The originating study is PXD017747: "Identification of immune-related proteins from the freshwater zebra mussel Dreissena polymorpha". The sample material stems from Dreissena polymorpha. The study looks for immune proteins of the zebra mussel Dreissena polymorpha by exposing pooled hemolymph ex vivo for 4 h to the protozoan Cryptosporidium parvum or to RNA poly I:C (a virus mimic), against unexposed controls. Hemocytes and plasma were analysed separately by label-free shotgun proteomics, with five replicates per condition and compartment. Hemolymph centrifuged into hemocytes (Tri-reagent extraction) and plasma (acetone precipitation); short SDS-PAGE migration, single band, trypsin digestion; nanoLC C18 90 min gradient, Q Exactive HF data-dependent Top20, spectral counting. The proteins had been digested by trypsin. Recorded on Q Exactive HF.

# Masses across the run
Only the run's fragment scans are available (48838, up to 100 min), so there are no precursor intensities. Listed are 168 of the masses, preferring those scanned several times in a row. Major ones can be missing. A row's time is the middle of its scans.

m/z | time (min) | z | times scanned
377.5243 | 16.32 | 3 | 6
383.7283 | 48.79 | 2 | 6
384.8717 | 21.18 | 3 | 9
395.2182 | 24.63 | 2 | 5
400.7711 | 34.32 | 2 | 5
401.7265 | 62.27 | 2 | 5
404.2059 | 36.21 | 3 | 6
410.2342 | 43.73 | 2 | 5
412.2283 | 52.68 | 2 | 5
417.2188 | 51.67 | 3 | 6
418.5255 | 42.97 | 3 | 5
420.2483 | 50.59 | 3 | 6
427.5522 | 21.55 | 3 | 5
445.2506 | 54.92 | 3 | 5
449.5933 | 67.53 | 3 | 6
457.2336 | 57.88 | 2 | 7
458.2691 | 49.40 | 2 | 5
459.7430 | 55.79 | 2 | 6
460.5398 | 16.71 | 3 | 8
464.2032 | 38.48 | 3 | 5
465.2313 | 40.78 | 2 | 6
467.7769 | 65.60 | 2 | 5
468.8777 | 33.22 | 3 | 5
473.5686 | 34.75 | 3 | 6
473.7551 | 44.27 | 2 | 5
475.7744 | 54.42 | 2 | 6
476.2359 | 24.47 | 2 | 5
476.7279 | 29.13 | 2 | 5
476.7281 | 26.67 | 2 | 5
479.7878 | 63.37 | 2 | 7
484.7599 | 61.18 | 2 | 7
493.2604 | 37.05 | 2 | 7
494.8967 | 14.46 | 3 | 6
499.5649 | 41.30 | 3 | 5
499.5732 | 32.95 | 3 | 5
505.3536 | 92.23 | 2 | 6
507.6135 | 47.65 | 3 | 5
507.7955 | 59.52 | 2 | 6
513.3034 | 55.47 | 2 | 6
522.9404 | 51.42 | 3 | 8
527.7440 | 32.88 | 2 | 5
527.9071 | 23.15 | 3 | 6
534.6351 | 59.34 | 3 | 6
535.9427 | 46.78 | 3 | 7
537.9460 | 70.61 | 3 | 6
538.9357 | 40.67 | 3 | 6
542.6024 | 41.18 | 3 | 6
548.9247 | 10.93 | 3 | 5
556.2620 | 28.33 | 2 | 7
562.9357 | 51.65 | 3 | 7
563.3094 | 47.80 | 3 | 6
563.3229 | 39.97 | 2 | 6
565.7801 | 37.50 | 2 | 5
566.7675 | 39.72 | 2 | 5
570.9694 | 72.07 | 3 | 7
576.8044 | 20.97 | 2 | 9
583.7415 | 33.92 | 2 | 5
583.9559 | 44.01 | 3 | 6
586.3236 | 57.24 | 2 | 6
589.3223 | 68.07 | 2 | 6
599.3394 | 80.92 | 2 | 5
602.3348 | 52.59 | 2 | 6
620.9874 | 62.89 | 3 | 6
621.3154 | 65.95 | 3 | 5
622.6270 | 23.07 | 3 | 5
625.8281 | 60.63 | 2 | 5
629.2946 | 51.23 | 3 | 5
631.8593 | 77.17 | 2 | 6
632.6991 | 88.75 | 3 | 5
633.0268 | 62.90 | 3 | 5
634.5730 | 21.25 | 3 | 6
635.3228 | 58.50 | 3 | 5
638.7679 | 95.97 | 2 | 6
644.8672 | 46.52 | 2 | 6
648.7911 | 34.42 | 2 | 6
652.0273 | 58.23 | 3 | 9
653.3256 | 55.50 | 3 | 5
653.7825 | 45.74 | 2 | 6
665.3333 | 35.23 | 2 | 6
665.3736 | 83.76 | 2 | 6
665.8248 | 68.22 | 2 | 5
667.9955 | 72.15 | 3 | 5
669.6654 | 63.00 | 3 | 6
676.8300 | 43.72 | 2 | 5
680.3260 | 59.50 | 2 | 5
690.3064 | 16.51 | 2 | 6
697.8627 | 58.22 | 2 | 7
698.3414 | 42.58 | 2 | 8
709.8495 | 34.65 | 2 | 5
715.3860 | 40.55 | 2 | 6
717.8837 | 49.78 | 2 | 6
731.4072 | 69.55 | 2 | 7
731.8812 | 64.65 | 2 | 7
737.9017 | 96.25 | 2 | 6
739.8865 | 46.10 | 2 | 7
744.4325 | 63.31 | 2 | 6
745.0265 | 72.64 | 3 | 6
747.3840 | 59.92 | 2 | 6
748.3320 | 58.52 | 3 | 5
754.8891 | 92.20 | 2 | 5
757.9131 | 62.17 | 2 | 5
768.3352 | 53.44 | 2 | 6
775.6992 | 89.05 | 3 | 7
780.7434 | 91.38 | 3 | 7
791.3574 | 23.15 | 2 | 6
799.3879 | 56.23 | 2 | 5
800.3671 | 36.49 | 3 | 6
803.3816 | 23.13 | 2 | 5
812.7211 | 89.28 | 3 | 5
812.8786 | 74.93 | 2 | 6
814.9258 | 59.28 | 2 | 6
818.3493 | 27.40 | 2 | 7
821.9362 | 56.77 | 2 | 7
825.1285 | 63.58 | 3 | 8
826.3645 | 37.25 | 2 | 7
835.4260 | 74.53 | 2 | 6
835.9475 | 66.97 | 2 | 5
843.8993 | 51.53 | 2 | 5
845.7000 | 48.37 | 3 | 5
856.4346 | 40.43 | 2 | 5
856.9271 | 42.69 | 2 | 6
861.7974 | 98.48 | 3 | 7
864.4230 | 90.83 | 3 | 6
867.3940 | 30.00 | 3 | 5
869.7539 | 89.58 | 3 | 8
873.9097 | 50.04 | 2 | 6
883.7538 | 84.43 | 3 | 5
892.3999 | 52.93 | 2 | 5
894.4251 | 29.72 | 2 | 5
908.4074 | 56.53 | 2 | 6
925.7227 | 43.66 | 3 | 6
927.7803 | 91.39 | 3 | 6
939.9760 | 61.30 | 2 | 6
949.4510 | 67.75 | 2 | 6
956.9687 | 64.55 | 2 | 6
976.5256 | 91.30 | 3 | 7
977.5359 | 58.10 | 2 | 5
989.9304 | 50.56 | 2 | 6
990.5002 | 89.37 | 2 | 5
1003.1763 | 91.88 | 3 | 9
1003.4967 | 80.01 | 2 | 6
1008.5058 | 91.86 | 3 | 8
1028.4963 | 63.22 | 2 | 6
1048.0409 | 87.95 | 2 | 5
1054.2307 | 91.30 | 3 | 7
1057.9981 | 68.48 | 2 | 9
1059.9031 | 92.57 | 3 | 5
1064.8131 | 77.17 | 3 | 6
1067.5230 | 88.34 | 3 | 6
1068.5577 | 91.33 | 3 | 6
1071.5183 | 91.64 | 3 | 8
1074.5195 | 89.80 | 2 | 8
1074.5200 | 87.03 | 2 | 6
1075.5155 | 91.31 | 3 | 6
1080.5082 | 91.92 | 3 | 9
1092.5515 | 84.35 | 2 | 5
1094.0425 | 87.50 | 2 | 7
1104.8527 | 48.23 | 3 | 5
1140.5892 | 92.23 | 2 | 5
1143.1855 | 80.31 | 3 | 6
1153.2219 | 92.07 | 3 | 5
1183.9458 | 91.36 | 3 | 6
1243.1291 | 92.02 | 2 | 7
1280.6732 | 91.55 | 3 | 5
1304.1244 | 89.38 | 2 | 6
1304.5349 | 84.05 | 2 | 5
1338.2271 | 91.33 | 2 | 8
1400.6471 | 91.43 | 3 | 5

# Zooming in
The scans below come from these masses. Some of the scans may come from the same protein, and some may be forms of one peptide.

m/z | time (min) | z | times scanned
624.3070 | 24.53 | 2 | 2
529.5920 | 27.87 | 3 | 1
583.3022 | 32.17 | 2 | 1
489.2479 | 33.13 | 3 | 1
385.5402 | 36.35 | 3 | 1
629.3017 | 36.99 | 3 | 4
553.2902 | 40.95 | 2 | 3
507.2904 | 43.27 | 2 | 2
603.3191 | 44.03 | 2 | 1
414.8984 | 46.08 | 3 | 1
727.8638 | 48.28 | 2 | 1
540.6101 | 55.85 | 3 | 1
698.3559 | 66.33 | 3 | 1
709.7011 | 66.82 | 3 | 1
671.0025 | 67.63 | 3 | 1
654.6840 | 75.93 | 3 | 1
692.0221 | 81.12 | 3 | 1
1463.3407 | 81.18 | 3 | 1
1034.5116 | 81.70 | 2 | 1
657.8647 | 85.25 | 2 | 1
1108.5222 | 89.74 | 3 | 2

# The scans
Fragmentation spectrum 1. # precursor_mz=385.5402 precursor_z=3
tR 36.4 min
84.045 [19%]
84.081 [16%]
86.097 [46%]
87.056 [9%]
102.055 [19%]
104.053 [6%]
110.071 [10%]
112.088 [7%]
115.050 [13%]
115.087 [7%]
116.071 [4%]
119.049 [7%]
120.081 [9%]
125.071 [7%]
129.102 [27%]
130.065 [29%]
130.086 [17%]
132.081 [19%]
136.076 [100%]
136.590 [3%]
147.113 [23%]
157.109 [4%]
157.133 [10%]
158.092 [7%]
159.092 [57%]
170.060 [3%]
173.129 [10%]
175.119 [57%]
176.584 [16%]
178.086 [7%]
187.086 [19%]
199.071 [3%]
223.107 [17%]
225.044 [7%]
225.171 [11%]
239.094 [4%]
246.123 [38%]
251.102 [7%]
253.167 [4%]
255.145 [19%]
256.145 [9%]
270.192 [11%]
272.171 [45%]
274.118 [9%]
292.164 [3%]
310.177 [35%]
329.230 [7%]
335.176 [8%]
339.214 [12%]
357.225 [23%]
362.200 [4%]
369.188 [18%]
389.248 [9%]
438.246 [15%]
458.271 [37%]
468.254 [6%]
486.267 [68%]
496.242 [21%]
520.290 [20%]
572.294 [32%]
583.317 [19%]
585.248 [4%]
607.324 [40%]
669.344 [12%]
Interpreted peaks: y1 +R 175.119; y2 +P 272.171; y2²⁺ 136.590; y4 +WN 572.294; y5 +P 669.344; y5²⁺ 335.176; b2 +RL 270.192; b3 +S 357.225; b4 +E 486.267; b5 +P 583.317; b5²⁺ 292.164; y1-H2O 157.109; y1-NH3 158.092; y2-NH3 255.145; y3-NH3 369.188; b2-NH3 253.167; b3-H2O 339.214; b4-H2O 468.254; a3 329.230; a4 458.271; immonium E-H2O 84.045; immonium L/I 86.097; immonium N 87.056; immonium E 102.055; immonium R-NH3 112.088; immonium W 159.092
Ranked matches:
- RLSEPWNPR (very high)

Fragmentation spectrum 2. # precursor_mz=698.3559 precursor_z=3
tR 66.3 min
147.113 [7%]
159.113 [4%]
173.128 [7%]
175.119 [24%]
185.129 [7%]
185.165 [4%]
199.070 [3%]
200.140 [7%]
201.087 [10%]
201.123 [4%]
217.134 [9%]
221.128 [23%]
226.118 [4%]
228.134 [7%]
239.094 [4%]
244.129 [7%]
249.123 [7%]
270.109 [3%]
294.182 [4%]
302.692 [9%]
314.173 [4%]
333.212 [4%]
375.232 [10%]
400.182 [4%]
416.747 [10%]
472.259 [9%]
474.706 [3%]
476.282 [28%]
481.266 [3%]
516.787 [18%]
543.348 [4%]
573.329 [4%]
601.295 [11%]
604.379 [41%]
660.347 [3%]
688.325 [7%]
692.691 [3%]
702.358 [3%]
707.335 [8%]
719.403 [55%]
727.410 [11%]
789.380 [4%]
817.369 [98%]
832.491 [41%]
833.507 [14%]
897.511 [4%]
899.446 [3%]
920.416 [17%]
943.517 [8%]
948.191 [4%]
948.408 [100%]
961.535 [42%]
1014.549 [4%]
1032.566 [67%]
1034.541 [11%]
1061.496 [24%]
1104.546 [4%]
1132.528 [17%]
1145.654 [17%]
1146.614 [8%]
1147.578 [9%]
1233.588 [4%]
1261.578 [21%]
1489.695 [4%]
Interpreted peaks: none
Ranked matches: no confident match

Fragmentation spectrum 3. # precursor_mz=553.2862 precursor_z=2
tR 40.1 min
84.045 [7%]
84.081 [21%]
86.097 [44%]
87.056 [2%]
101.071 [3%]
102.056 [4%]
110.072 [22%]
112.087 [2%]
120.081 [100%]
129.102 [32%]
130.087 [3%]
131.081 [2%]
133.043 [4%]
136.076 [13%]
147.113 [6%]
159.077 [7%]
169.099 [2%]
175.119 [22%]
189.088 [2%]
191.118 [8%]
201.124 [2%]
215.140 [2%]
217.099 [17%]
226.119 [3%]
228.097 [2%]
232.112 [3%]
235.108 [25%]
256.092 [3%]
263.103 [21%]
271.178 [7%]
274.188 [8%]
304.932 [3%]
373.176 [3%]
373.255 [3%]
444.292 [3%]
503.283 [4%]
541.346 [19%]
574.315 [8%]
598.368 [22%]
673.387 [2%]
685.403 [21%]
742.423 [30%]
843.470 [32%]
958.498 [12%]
Interpreted peaks: y1 +R 175.119; y2 +V 274.188; y3 +V 373.255; y4 +A 444.292; y5 +P 541.346; y5²⁺ 271.178; y6 +G 598.368; y7 +S 685.403; y8 +G 742.423; y9 +T 843.470; y10 +D 958.498; b2 +FD 263.103; a2 235.108; int(TG-CO) 131.081; int(TG) 159.077; int(PA) 169.099; int(GPA) 226.119; immonium R-NH3 112.087; immonium F 120.081
Ranked matches:
- FDTGSGPAVVR (very high)

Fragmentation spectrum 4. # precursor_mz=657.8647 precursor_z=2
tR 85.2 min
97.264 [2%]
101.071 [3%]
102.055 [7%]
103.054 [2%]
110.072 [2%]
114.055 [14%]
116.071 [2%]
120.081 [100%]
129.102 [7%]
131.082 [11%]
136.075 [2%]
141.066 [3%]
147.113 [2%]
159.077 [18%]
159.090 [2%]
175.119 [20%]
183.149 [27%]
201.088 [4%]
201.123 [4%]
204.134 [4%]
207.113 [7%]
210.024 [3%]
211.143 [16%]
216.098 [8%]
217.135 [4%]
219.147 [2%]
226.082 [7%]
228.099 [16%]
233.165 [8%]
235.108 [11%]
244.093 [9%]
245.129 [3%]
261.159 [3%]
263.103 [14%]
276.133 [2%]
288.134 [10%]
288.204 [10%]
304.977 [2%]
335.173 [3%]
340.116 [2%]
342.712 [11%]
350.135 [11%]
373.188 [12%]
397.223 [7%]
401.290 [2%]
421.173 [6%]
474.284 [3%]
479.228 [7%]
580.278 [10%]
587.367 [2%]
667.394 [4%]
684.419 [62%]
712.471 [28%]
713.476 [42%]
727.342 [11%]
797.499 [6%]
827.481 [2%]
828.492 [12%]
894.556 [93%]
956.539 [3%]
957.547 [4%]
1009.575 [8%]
Interpreted peaks: y1 +R 175.119; y2 +L 288.204; y3 +W 474.284; y4 +L 587.367; y5 +P 684.419; y5²⁺ 342.712; y6 +L 797.499; y7 +P 894.556; y8 +D 1009.575; b2 +AS 159.077; b4 +FD 421.173; y5-NH3 667.394; b2-H2O 141.066; b3-H2O 288.134; a2 131.082; int(PL-CO) 183.149; int(SF-CO) 207.113; int(PL) 211.143; int(SF) 235.108; int(FD) 263.103; int(SFD) 350.135; int(PLW) 397.223; immonium F 120.081; immonium W 159.090
Ranked matches:
- ASFDPLPLWLR (very high)

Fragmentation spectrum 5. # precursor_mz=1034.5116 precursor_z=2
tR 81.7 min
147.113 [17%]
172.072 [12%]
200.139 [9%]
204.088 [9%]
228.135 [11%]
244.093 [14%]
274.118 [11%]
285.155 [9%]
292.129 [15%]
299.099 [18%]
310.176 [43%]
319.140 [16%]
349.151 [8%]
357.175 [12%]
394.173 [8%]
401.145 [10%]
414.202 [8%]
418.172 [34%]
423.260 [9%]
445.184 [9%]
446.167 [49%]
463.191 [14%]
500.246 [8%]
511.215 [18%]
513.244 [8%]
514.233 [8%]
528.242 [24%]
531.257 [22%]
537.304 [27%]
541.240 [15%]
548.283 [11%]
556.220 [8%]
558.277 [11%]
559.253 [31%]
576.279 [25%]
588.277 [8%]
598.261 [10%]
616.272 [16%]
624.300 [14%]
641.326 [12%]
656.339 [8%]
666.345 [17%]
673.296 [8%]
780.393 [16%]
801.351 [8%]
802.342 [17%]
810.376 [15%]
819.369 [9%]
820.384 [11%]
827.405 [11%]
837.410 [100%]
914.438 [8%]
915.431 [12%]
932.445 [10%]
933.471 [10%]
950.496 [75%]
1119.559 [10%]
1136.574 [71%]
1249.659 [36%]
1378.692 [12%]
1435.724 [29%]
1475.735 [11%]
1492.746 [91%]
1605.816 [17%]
Interpreted peaks: y1 +K 147.113; y2 +Y 310.176; y3 +I 423.260; y4 +N 537.304; y5 +E 666.345; y6 +N 780.393; y7 +G 837.410; y8 +L 950.496; y9 +W 1136.574; y10 +L 1249.659; y11 +E 1378.692; y12 +G 1435.724; y13 +G 1492.746; y14 +L 1605.816; b3 +SGF 292.129; b4 +G 349.151; b5 +N 463.191; b6 +L 576.279; b9 +GGE 819.369; b10 +L 932.445; y7-NH3 820.384; y8-NH3 933.471; b3-H2O 274.118; b5-H2O 445.184; b5-NH3 446.167; b6-NH3 559.253; b7-NH3 616.272; b8-NH3 673.296; b9-H2O 801.351; b9-NH3 802.342; b10-H2O 914.438; a6 548.283; int(GN) 172.072; int(NL-CO) 200.139; int(NL) 228.135; int(NE) 244.093; int(GNL) 285.155; int(FGN) 319.140; int(ENI) 357.175; int(LGNE) 414.202
Ranked matches:
- SGFGNLGGELWLGNENIYK (moderate)

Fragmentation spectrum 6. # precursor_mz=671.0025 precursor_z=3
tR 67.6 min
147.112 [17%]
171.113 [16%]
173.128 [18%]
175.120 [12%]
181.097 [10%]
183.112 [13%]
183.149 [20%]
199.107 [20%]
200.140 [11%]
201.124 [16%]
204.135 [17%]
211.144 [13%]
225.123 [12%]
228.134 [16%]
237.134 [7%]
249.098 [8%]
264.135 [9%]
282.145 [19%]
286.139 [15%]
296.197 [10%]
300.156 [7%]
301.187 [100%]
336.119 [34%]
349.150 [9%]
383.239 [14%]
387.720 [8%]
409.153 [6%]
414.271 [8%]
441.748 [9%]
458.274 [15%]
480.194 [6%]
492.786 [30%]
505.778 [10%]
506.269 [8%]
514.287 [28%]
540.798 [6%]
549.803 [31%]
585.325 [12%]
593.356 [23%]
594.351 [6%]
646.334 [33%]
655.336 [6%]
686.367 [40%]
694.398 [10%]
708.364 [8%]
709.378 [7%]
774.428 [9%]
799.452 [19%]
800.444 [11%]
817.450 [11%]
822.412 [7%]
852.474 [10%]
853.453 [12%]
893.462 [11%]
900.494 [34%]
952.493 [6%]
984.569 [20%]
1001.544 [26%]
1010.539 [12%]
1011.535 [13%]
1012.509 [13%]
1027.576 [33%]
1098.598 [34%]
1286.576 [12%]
Interpreted peaks: y1 +R 175.120; y5 593.356; y6 +T 694.398; y8 +GT 852.474; y9 +C(cam) 1012.509; y12 +GGC(cam) 1286.576; b3 +DGL 286.139
Ranked matches:
- DGLLNIVGGC(cam)C(cam)GTTPAHIR (high)

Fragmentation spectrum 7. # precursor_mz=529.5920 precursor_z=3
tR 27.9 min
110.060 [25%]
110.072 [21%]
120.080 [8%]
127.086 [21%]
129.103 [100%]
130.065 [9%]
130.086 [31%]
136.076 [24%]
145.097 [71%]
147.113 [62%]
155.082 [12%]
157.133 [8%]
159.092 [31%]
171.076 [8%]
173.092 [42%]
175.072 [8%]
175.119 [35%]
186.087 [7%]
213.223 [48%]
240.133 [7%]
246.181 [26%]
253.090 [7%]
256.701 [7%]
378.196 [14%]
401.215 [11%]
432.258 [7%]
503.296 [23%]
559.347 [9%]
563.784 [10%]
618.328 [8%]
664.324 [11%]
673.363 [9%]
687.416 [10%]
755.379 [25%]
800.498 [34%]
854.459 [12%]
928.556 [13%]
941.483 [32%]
Interpreted peaks: y1 +K 147.113; y2 +V 246.181; y3 +W 432.258; y4 +A 503.296; y5 +D 618.328; y6 +H 755.379; y6²⁺ 378.196; y7 +V 854.459; y8 +S 941.483; y10²⁺ +GQ 563.784; y12²⁺ +SN 664.324; b2 +AT 173.092; y1-H2O 129.103; y1-NH3 130.086; b2-H2O 155.082; a2 145.097; int(SS) 175.072; int(GQ) 186.087; immonium H 110.072; immonium W 159.092
Ranked matches:
- ATSSNGQSVHDAWVK (very high)

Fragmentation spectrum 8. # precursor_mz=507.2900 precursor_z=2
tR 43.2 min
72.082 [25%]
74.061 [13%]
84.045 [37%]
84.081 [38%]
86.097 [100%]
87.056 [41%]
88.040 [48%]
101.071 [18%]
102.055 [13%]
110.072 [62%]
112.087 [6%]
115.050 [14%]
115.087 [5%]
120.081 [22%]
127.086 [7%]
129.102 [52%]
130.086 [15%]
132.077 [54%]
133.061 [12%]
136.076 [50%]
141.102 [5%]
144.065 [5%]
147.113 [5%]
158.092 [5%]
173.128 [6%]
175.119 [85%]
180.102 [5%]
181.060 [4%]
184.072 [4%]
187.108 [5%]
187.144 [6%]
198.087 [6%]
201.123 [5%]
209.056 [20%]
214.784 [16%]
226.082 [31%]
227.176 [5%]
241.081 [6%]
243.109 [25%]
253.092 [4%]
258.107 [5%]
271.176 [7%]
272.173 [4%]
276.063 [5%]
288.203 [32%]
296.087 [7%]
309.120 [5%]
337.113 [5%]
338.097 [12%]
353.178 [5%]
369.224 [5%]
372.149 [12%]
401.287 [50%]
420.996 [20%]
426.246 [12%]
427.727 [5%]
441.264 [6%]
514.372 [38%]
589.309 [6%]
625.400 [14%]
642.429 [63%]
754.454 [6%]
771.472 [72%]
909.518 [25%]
Interpreted peaks: y1 +R 175.119; y2 +L 288.203; y3 +L 401.287; y4 +I 514.372; y5 +Q 642.429; y6 +E 771.472; b2 +NQ 243.109; b3 +E 372.149; y1-NH3 158.092; y2-NH3 271.176; y5-NH3 625.400; y7-H2O²⁺ 441.264; b2-NH3 226.082; a1 87.056; int(IL) 227.176; int(QE) 258.107; immonium E-H2O 84.045; immonium L/I 86.097; immonium Q 101.071; immonium E 102.055; immonium R-NH3 112.087
Ranked matches:
- NQEQILLR (high)

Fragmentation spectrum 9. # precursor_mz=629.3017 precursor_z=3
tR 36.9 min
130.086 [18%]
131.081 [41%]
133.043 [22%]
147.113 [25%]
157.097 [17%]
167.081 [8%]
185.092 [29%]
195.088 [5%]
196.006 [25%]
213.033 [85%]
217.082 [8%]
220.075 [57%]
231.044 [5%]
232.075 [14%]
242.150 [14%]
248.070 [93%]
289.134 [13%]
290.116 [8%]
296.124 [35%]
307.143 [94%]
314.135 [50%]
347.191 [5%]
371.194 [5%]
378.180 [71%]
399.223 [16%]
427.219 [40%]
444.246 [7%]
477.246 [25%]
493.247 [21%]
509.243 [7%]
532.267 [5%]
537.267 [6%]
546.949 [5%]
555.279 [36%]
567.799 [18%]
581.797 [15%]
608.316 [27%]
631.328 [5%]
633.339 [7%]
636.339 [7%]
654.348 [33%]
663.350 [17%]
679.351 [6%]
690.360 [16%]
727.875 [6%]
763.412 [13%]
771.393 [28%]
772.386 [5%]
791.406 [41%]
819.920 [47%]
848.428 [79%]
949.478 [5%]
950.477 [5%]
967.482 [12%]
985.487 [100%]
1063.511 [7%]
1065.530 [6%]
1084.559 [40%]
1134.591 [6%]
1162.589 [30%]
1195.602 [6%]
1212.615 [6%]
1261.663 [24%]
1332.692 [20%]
Interpreted peaks: y1 +K 147.113; y2 +C(cam) 307.143; y3 +A 378.180; y4 +V 477.246; y6 +GV 633.339; y7 +G 690.360; y8 +T 791.406; y9 +G 848.428; y10 +H 985.487; y10²⁺ 493.247; y11 +V 1084.559; y12 +Q 1212.615; y13²⁺ +L 663.350; y14²⁺ +E 727.875; y15²⁺ +S 771.393; y16²⁺ +P 819.920; y16³⁺ 546.949; b2 +SC(cam) 248.070; y1-NH3 130.086; y2-H2O 289.134; y2-NH3 290.116; y10-H2O 967.482; y13-H2O²⁺ 654.348; a2 220.075; int(GV) 157.097; int(PS-H2O) 167.081; int(PS) 185.092; int(HG) 195.088; int(SE) 217.082; int(AC(cam)) 232.075; int(LQ) 242.150; int(PSE-H2O) 296.124; int(PSE) 314.135; int(ELQ) 371.194; int(PSEL) 427.219; int(PSELQ) 555.279; immonium C(cam) 133.043
Ranked matches:
- SC(cam)PSELQVHGTGGVVAC(cam)K (very high)

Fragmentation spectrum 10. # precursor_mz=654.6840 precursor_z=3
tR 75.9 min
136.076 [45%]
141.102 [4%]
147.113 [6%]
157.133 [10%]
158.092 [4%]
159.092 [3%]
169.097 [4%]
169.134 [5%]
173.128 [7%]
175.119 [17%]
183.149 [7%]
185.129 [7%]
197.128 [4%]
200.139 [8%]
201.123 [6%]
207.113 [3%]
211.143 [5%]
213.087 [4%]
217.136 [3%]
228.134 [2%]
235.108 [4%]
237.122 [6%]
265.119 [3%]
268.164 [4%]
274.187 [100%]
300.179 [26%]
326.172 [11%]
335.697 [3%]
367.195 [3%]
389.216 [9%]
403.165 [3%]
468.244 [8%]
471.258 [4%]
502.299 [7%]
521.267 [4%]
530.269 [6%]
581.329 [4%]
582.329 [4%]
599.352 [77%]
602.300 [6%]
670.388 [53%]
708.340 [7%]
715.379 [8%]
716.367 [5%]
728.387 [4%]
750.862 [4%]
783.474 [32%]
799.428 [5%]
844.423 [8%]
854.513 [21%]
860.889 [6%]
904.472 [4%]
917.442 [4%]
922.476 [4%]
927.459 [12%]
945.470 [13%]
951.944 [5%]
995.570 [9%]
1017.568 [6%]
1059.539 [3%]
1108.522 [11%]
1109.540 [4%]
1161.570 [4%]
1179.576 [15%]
Interpreted peaks: y1 +R 175.119; y2 +V 274.187; y3 +D 389.216; y4 +I 502.299; y5 +P 599.352; y5²⁺ 300.179; y6 +A 670.388; y6²⁺ 335.697; y7 +I 783.474; y8 +A 854.513; y9 +Y 1017.568; b2 +AK 200.139; b5 +VGD 471.258; b6 +M 602.300; b7 +L 715.379; b8 +E 844.423; b9 +T 945.470; b11 +YA 1179.576; y1-NH3 158.092; y5-NH3 582.329; b3-H2O²⁺ 141.102; b9-H2O 927.459; b11-H2O 1161.570; int(AI-CO) 157.133; int(AP) 169.097; int(PI-CO) 183.149; int(AI) 185.129; int(YA-CO) 207.113; int(PI) 211.143; int(YA) 235.108; int(TY-CO) 237.122; int(TY) 265.119; int(PID) 326.172; int(VGDM) 403.165; immonium Y 136.076
Ranked matches:
- AKVGDMLETYAIAPIDVR (moderate)

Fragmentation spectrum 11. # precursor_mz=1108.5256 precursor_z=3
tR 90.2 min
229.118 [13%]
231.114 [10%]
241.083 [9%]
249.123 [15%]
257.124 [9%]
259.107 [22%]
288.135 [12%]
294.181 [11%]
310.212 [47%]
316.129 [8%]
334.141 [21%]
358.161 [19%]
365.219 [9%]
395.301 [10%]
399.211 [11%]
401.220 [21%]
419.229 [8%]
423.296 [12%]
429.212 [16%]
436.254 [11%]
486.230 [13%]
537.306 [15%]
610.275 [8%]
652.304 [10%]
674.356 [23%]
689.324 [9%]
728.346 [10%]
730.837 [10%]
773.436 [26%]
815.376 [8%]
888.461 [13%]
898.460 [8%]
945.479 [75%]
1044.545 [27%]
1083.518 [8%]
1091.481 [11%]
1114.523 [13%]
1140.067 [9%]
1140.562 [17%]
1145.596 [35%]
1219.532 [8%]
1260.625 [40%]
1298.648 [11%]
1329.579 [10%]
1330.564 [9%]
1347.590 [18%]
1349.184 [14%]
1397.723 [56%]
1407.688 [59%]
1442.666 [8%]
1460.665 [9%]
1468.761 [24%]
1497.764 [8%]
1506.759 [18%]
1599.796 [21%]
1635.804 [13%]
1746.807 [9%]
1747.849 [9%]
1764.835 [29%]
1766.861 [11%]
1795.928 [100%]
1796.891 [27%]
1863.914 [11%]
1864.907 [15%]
Interpreted peaks: y2 +FK 294.181; y3 +A 365.219; y4 +A 436.254; y5 +T 537.306; y6 +H 674.356; y7 +V 773.436; y8 +D 888.461; y9 +G 945.479; y10 +V 1044.545; y11 +T 1145.596; y12 +D 1260.625; y13 +F 1407.688; y14 +V 1506.759; y15 +E 1635.804; y16 +E 1764.835; y17 +V 1863.914; b3 +EFG 334.141; b7 689.324; b11 1091.481; b12 +Q 1219.532; b13 +Q 1347.590; b14 +L 1460.665; y4-NH3 419.229; b2-H2O 259.107; b3-H2O 316.129; b4-H2O 429.212; b5-H2O 486.230; b8-H2O 728.346; b9-H2O 815.376; b13-H2O 1329.579; b13-NH3 1330.564; b14-H2O 1442.666; a2 249.123; int(VE) 229.118; int(QQ) 257.124; int(VEE) 358.161; y17 13C 1864.907
Ranked matches:
- EFGLGGQGSEEQQLVEEVFDTVGDVHTAAFK (very high)

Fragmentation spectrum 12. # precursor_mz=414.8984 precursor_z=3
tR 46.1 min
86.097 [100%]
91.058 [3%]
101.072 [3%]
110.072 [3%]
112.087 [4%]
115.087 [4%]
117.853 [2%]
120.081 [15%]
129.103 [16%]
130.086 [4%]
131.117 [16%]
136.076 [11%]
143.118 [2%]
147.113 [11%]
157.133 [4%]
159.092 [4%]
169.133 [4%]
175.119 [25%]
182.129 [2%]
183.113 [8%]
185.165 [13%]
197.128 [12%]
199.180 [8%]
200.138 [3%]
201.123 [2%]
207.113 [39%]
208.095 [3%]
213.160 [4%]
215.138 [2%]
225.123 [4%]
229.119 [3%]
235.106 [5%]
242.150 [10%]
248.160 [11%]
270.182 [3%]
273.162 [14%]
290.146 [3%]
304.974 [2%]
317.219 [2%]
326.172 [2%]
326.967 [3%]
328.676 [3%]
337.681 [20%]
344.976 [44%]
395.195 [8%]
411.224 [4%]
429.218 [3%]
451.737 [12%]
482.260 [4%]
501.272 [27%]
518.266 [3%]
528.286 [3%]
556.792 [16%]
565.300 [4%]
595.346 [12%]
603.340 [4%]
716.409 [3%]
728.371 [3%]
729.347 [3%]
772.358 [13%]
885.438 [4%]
Interpreted peaks: y1 +R 175.119; y2 +D 290.146; y4²⁺ +VR 273.162; y5²⁺ +E 337.681; y6²⁺ +D 395.195; y7²⁺ +L 451.737; y8²⁺ +V 501.272; y9²⁺ +Q 565.300; b2 +LQ 242.150; y3-NH3 429.218; y4-NH3 528.286; y5-H2O²⁺ 328.676; y6-NH3 772.358; y7-NH3 885.438; y9-NH3²⁺ 556.792; b2-NH3 225.123; int(VL-CO) 185.165; int(LD-CO) 201.123; int(VL) 213.160; int(LD) 229.119; immonium L/I 86.097; immonium Q 101.072; immonium R-NH3 112.087
Ranked matches:
- LQVLDEVRDR (very high)

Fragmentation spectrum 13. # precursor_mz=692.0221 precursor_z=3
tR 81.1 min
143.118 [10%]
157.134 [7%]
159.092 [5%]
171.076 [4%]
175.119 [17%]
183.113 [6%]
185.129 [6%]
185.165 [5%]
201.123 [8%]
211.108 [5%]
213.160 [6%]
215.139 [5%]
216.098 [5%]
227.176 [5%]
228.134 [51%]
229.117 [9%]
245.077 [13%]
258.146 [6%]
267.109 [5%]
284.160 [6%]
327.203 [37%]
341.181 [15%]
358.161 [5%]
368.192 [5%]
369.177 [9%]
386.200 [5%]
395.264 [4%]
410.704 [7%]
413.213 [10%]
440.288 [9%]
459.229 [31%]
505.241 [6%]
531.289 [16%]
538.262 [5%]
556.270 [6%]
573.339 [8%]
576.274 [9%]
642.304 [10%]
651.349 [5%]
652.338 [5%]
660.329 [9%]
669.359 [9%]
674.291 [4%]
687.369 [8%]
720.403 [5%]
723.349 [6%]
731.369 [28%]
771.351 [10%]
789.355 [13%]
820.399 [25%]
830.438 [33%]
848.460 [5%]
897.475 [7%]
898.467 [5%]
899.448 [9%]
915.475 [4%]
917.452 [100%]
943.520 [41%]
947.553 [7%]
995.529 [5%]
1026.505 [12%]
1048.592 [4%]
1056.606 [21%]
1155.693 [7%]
Interpreted peaks: y3 +HEK 413.213; y4 +Y 576.274; y5 +F 723.349; y6 +P 820.399; y6²⁺ 410.704; y7 +P 917.452; y7²⁺ 459.229; b2 +QS 216.098; b4 +GI 386.200; b7 +STL 687.369; b9 +LD 915.475; y2-H2O 258.146; y7-H2O 899.448; b4-H2O 368.192; b4-NH3 369.177; b6-H2O 556.270; b7-H2O 669.359; b9-H2O 897.475; b9-NH3 898.467; b10-H2O 1026.505; int(LDE) 358.161; int(PPFY) 505.241; int(PPFYH) 642.304; int(PFYHE) 674.291; int(PPFYHE) 771.351
Ranked matches:
- QSGISTLLDEIPPFYHEK (very high)
Likely interfering peptide: LNVILVAEGAIDR (2+), giving y1 175.119; b2 228.134; b3 327.203; b4 440.288; y5 531.289; y6 660.329; y7 731.369; y8 830.438; y9 943.520; y10 1056.606

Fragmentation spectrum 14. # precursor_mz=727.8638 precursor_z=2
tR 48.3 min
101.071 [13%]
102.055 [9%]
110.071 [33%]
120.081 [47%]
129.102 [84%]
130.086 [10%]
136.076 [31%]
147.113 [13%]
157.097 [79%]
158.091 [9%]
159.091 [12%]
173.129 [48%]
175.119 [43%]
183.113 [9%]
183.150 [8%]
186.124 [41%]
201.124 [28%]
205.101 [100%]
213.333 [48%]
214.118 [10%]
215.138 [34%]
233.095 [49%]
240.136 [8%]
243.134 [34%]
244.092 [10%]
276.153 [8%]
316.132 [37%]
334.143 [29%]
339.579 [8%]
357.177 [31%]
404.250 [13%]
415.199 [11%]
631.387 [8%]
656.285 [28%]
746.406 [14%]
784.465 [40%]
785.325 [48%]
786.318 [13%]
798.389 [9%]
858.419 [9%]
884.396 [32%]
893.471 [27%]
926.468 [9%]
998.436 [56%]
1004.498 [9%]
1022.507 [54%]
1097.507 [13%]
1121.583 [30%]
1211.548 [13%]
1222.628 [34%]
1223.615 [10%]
Interpreted peaks: y1 +K 147.113; y2 +E 276.153; y3 +K 404.250; y6 +DNL 746.406; y7 +F 893.471; y8 +E 1022.507; y9 +V 1121.583; y10 +T 1222.628; b2 +TM 233.095; b3 +T 334.143; y1-H2O 129.102; y1-NH3 130.086; y8-H2O 1004.498; b3-H2O 316.132; b4-H2O 415.199; a2 205.101; immonium E 102.055; immonium F 120.081
Ranked matches:
- TMTVEFDNLKEK (very high)
Likely interfering peptide: IENVNVESYAC(cam)R (2+), giving y1 175.119; b2 243.134; b3 357.177; y5 656.285; y6 785.325; y7 884.396; y8 998.436; y9 1097.507; y10 1211.548

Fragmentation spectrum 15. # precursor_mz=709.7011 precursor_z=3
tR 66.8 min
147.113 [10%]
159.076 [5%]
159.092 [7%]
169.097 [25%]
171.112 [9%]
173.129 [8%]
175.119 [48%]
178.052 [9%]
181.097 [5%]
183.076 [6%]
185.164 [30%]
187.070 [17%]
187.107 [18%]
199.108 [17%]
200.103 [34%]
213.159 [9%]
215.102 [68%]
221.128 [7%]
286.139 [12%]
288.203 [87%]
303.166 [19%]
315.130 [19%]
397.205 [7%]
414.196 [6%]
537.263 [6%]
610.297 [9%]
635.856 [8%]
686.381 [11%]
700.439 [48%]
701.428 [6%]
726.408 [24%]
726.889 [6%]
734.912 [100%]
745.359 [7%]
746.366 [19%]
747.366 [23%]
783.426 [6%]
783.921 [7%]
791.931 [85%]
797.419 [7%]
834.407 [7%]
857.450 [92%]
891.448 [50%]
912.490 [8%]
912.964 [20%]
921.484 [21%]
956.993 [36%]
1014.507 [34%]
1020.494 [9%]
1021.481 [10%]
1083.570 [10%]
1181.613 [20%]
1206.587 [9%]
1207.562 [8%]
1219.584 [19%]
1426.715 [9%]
Interpreted peaks: y1 +R 175.119; y2 +I 288.203; y6 700.439; y11²⁺ 635.856; y12²⁺ +T 686.381; y13²⁺ +P 734.912; y14²⁺ +N 791.931; y15²⁺ +M 857.450; y16²⁺ +Q 921.484; y17²⁺ +A 956.993; y18²⁺ +D 1014.507; b2 +VD 215.102; b3 +A 286.139; b4 +Q 414.196; y9-NH3 1083.570; y13-NH3²⁺ 726.408; y14-NH3²⁺ 783.426; y16-H2O²⁺ 912.490; y16-NH3²⁺ 912.964; a2 187.107; int(DA-CO) 159.076; int(AV) 171.112; int(PT-H2O) 181.097; int(DA) 187.070; int(PT) 199.108; int(AQ) 200.103; int(DAQ) 315.130; y14-NH3²⁺ 13C 783.921
Ranked matches:
- VDAQMNPTAVERDGILEIR (very high)

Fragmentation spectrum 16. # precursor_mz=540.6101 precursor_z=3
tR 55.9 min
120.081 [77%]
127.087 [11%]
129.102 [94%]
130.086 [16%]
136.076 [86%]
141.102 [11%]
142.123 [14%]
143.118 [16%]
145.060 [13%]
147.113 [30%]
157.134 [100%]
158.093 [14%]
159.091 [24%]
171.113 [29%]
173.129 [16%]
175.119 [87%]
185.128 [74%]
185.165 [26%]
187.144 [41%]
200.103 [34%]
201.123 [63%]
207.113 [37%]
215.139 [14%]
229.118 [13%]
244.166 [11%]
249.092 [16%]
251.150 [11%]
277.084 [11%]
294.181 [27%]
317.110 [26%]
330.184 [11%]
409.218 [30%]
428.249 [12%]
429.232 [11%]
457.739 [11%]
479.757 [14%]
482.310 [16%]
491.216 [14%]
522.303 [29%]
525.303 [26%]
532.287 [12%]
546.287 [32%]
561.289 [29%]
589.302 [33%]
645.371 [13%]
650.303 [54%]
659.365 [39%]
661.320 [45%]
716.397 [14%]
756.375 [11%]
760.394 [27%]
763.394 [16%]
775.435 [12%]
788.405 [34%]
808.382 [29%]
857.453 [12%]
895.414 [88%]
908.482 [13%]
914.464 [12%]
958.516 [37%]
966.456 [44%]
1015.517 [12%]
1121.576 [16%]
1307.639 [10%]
Interpreted peaks: y1 +R 175.119; y3 +AY 409.218; y4 +L 522.303; y5 +H 659.365; y5²⁺ 330.184; y6 +E 788.405; y8 +GL 958.516; y8²⁺ 479.757; y9 +Y 1121.576; y9²⁺ 561.289; y11 +AD 1307.639; b2 +IA 185.128; y1-NH3 158.093; a2 157.134; immonium Y 136.076
Ranked matches:
- IAQADYGLEHLAYR (very high)

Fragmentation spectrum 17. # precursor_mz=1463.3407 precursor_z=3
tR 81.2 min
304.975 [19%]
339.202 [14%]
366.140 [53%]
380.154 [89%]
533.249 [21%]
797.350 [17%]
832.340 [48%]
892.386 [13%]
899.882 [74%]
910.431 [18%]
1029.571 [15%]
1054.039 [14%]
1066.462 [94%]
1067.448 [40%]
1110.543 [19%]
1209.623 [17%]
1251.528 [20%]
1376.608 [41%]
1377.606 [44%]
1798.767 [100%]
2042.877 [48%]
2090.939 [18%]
Interpreted peaks: y6 832.340; y8 +PH 1066.462; y10 +GQ 1251.528; y15 1798.767; y15²⁺ 899.882; y17 +PF 2042.877; b6 797.350; b7 +I 910.431; b9 +SL 1110.543; b10 +V 1209.623
Ranked matches:
- KQDFYDISLVDGYNIQMSINPFPGTYEGQPHGNYYC(cam)R isolated at M+1 (moderate)

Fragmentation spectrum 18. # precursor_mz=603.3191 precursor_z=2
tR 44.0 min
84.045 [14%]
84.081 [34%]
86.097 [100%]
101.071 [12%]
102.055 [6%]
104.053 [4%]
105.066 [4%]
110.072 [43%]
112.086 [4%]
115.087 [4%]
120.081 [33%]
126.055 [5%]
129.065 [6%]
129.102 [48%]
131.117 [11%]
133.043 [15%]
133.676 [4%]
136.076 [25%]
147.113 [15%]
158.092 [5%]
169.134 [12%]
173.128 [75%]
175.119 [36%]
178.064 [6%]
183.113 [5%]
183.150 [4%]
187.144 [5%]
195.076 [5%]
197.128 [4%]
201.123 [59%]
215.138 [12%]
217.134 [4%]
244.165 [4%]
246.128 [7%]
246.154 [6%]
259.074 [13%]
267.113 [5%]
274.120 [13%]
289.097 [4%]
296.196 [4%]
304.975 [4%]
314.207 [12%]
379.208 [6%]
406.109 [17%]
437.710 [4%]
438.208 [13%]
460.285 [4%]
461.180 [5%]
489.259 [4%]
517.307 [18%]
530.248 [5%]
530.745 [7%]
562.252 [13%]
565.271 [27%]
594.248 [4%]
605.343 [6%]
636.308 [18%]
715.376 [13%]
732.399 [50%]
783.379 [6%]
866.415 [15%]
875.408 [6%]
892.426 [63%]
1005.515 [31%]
Interpreted peaks: y1 +R 175.119; y2 +A 246.154; y4 +TI 460.285; y5 +G 517.307; y7 +QS 732.399; y8 +C(cam) 892.426; y9 +L 1005.515; b2 +SL 201.123; b3 +L 314.207; y1-NH3 158.092; y7-NH3 715.376; y8-NH3 875.408; y8-H2O²⁺ 437.710; y8-NH3²⁺ 438.208; b2-H2O 183.113; b3-H2O 296.196; a2 173.128; int(TI-CO) 187.144; int(TI-H2O) 197.128; int(TI) 215.138; int(LC(cam)-CO) 246.128; int(LC(cam)) 274.120; int(C(cam)Q) 289.097; immonium Q-NH3 84.045; immonium L/I 86.097; immonium Q 101.071; immonium R-NH3 112.086; immonium C(cam) 133.043
Ranked matches:
- SLLC(cam)QSGTIAR (very high)

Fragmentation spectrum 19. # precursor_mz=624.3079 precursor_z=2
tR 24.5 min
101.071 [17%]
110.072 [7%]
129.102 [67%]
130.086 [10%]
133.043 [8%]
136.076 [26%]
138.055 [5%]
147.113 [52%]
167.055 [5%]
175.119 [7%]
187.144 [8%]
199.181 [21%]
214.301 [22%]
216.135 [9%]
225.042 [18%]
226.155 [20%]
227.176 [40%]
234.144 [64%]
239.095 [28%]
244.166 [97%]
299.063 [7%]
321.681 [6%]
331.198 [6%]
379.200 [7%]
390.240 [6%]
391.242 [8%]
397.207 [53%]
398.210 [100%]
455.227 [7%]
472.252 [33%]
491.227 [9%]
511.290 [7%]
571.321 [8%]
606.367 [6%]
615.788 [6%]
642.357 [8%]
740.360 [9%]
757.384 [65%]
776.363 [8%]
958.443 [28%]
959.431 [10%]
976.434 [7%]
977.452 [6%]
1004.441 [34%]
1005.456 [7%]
Interpreted peaks: y1 +K 147.113; y2 +P 244.166; y3 +S 331.198; y4 +C(cam) 491.227; y7 +VAN(deam) 776.363; b4 472.252; b5 +V 571.321; b6 +A 642.357; b6²⁺ 321.681; b7 +N(deam) 757.384; b7²⁺ 379.200; b9 +C(cam)S 1004.441; y1-H2O 129.102; y1-NH3 130.086; y2-H2O 226.155; b4-NH3 455.227; b7-NH3 740.360; precursor-NH3²⁺ 615.788; immonium C(cam) 133.043
Ranked matches:
- RLSDVAN(deam)C(cam)SPK (very high)

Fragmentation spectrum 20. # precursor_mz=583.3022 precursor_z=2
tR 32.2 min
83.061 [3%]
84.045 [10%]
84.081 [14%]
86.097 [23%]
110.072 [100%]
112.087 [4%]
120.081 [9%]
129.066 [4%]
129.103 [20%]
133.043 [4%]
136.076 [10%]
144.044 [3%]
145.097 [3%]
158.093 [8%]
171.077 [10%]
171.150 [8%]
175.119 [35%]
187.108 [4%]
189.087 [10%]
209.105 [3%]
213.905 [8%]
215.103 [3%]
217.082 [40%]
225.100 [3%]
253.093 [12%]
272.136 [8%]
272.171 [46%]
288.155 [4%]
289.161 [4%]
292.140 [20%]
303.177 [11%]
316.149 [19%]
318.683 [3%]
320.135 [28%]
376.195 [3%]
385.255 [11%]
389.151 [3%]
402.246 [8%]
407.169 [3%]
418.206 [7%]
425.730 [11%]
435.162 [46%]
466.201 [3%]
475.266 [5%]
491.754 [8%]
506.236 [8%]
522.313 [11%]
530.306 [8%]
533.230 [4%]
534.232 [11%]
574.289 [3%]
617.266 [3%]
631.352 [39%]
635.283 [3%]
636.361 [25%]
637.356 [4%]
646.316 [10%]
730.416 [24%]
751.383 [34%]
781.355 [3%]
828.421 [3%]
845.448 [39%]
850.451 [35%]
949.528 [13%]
Interpreted peaks: y1 +R 175.119; y2 +P 272.171; y3 +I 385.255; y4 +H 522.313; y5 +N 636.361; y5²⁺ 318.683; y6 +D 751.383; y6²⁺ 376.195; y7 +V 850.451; y7²⁺ 425.730; y8 +V 949.528; y8²⁺ 475.266; b2 +TD 217.082; b3 +V 316.149; b7 781.355; y1-NH3 158.093; a2 189.087; a3 288.155; precursor-H2O²⁺ 574.289; int(DV-CO) 187.108; int(DV) 215.103; int(VDNH) 466.201; immonium L/I 86.097; immonium H 110.072; immonium R-NH3 112.087
Ranked matches:
- TDVVDNHIPR (very high)

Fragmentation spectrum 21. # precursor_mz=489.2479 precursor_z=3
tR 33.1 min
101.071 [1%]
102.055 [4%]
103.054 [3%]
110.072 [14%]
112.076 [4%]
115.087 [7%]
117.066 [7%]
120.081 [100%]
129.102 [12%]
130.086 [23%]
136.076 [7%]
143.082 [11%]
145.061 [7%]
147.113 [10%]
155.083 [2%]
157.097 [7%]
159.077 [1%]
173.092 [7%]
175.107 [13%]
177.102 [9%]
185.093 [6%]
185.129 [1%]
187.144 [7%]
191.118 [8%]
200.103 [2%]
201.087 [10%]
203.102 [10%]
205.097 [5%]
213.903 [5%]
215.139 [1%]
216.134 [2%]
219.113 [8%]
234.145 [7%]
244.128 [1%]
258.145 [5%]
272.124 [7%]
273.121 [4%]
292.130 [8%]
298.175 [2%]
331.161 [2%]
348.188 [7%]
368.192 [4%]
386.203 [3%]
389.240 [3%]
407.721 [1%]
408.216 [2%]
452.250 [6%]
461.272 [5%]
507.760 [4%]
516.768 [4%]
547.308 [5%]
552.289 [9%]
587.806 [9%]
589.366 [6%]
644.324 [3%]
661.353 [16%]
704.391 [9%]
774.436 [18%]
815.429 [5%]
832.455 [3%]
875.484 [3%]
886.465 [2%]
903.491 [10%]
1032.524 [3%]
Interpreted peaks: y1 +K 147.113; y2 +S 234.145; y3 +N 348.188; y4 +I 461.272; y5 +K 589.366; y6 +D 704.391; y7 +Q 832.455; y8 +A 903.491; y8²⁺ 452.250; y9 +E 1032.524; y9²⁺ 516.768; y10²⁺ +A 552.289; y11²⁺ +A 587.806; b2 +SG 145.061; b3 +F 292.130; y1-H2O 129.102; y1-NH3 130.086; y2-H2O 216.134; y3-NH3 331.161; y7-NH3 815.429; y7-H2O²⁺ 407.721; y7-NH3²⁺ 408.216; y8-NH3 886.465; y9-H2O²⁺ 507.760; a2 117.066; int(AA-CO) 115.087; int(AA) 143.082; int(AE-CO) 173.092; int(GF-CO) 177.102; int(FA-CO) 191.118; int(AQ) 200.103; int(AE) 201.087; int(GF) 205.097; int(FA) 219.113; int(DK) 244.128; int(AAE) 272.124; immonium Q 101.071; immonium E 102.055; immonium F 120.081
Ranked matches:
- SGFAAEAQDKINSK (very high)

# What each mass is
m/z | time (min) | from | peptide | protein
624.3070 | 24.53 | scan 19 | RLSDVAN(deam)C(cam)SPK | Uncharacterized protein (A0A9D4E3Y1)
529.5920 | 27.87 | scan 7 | ATSSNGQSVHDAWVK | Fibrinogen C-terminal domain-containing protein (A0A9D4CHP6)
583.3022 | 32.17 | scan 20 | TDVVDNHIPR | GST N-terminal domain-containing protein (A0A9D4MRC7)
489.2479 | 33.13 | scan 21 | SGFAAEAQDKINSK | Transgelin (A0A9D4CG07)
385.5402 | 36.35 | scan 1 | RLSEPWNPR | Fibrinogen C-terminal domain-containing protein (A0A9D4CHP6)
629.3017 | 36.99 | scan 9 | SC(cam)PSELQVHGTGGVVAC(cam)K | Thaumatin-like protein (A0A9D4LCL7)
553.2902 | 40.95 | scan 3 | FDTGSGPAVVR | Basement membrane-specific heparan sulfate proteoglycan core protein (A0A9D4H579)
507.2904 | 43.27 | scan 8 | NQEQILLR | Uncharacterized protein (A0A9D4E3Y1)
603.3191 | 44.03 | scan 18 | SLLC(cam)QSGTIAR | GST N-terminal domain-containing protein (A0A9D4MRC7)
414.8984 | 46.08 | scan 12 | LQVLDEVRDR | VWFD domain-containing protein (A0A9D3YA56)
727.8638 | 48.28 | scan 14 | TMTVEFDNLKEK | Uncharacterized protein (A0A9D4BDW3)
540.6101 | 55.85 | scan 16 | IAQADYGLEHLAYR | methionine synthase (A0A9D4L8L3)
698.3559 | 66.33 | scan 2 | unassigned | -
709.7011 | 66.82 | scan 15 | VDAQMNPTAVERDGILEIR | Basement membrane-specific heparan sulfate proteoglycan core protein (A0A9D4H579)
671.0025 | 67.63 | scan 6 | DGLLNIVGGC(cam)C(cam)GTTPAHIR | methionine synthase (A0A9D4L8L3)
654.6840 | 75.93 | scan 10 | AKVGDMLETYAIAPIDVR (uncertain) | -
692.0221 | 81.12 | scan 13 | QSGISTLLDEIPPFYHEK | Fibrinogen C-terminal domain-containing protein (A0A9D4CHP6)
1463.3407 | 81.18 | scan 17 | KQDFYDISLVDGYNIQMSINPFPGTYEGQPHGNYYC(cam)R isolated at M+1 (uncertain) | Thaumatin-like protein (A0A9D4LCL7), if the peptide is right
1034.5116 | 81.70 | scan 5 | SGFGNLGGELWLGNENIYK (uncertain) | -
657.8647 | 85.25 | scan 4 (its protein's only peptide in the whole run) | ASFDPLPLWLR | Carboxylic ester hydrolase (A0A9D4HTY9) (rests on one peptide)
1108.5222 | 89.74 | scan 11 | EFGLGGQGSEEQQLVEEVFDTVGDVHTAAFK | GST N-terminal domain-containing protein (A0A9D4MRC7)

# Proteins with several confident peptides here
- Scans 1, 7 and 13: 3 peptides of Fibrinogen C-terminal domain-containing protein (DPMN_051349, A0A9D4CHP6). These scans cover residues 22-30, 62-79 and 97-111 of its 275 residues.
- Scans 3 and 15: 2 peptides of Basement membrane-specific heparan sulfate proteoglycan core protein (DPMN_129146, A0A9D4H579). These scans cover residues 655-673 and 1292-1302 of its 1672 residues.
- Scans 6 and 16: 2 peptides of methionine synthase (DPMN_096571, A0A9D4L8L3). These scans cover residues 98-111 and 309-327 of its 985 residues.
- Scans 8 and 19: 2 peptides of Uncharacterized protein (DPMN_172585, A0A9D4E3Y1). These scans cover residues 70-80 and 131-138 of its 183 residues.
- Scans 11, 18 and 20: 3 peptides of GST N-terminal domain-containing protein (DPMN_005030, A0A9D4MRC7). These scans cover residues 63-73, 78-108 and 123-132 of its 173 residues.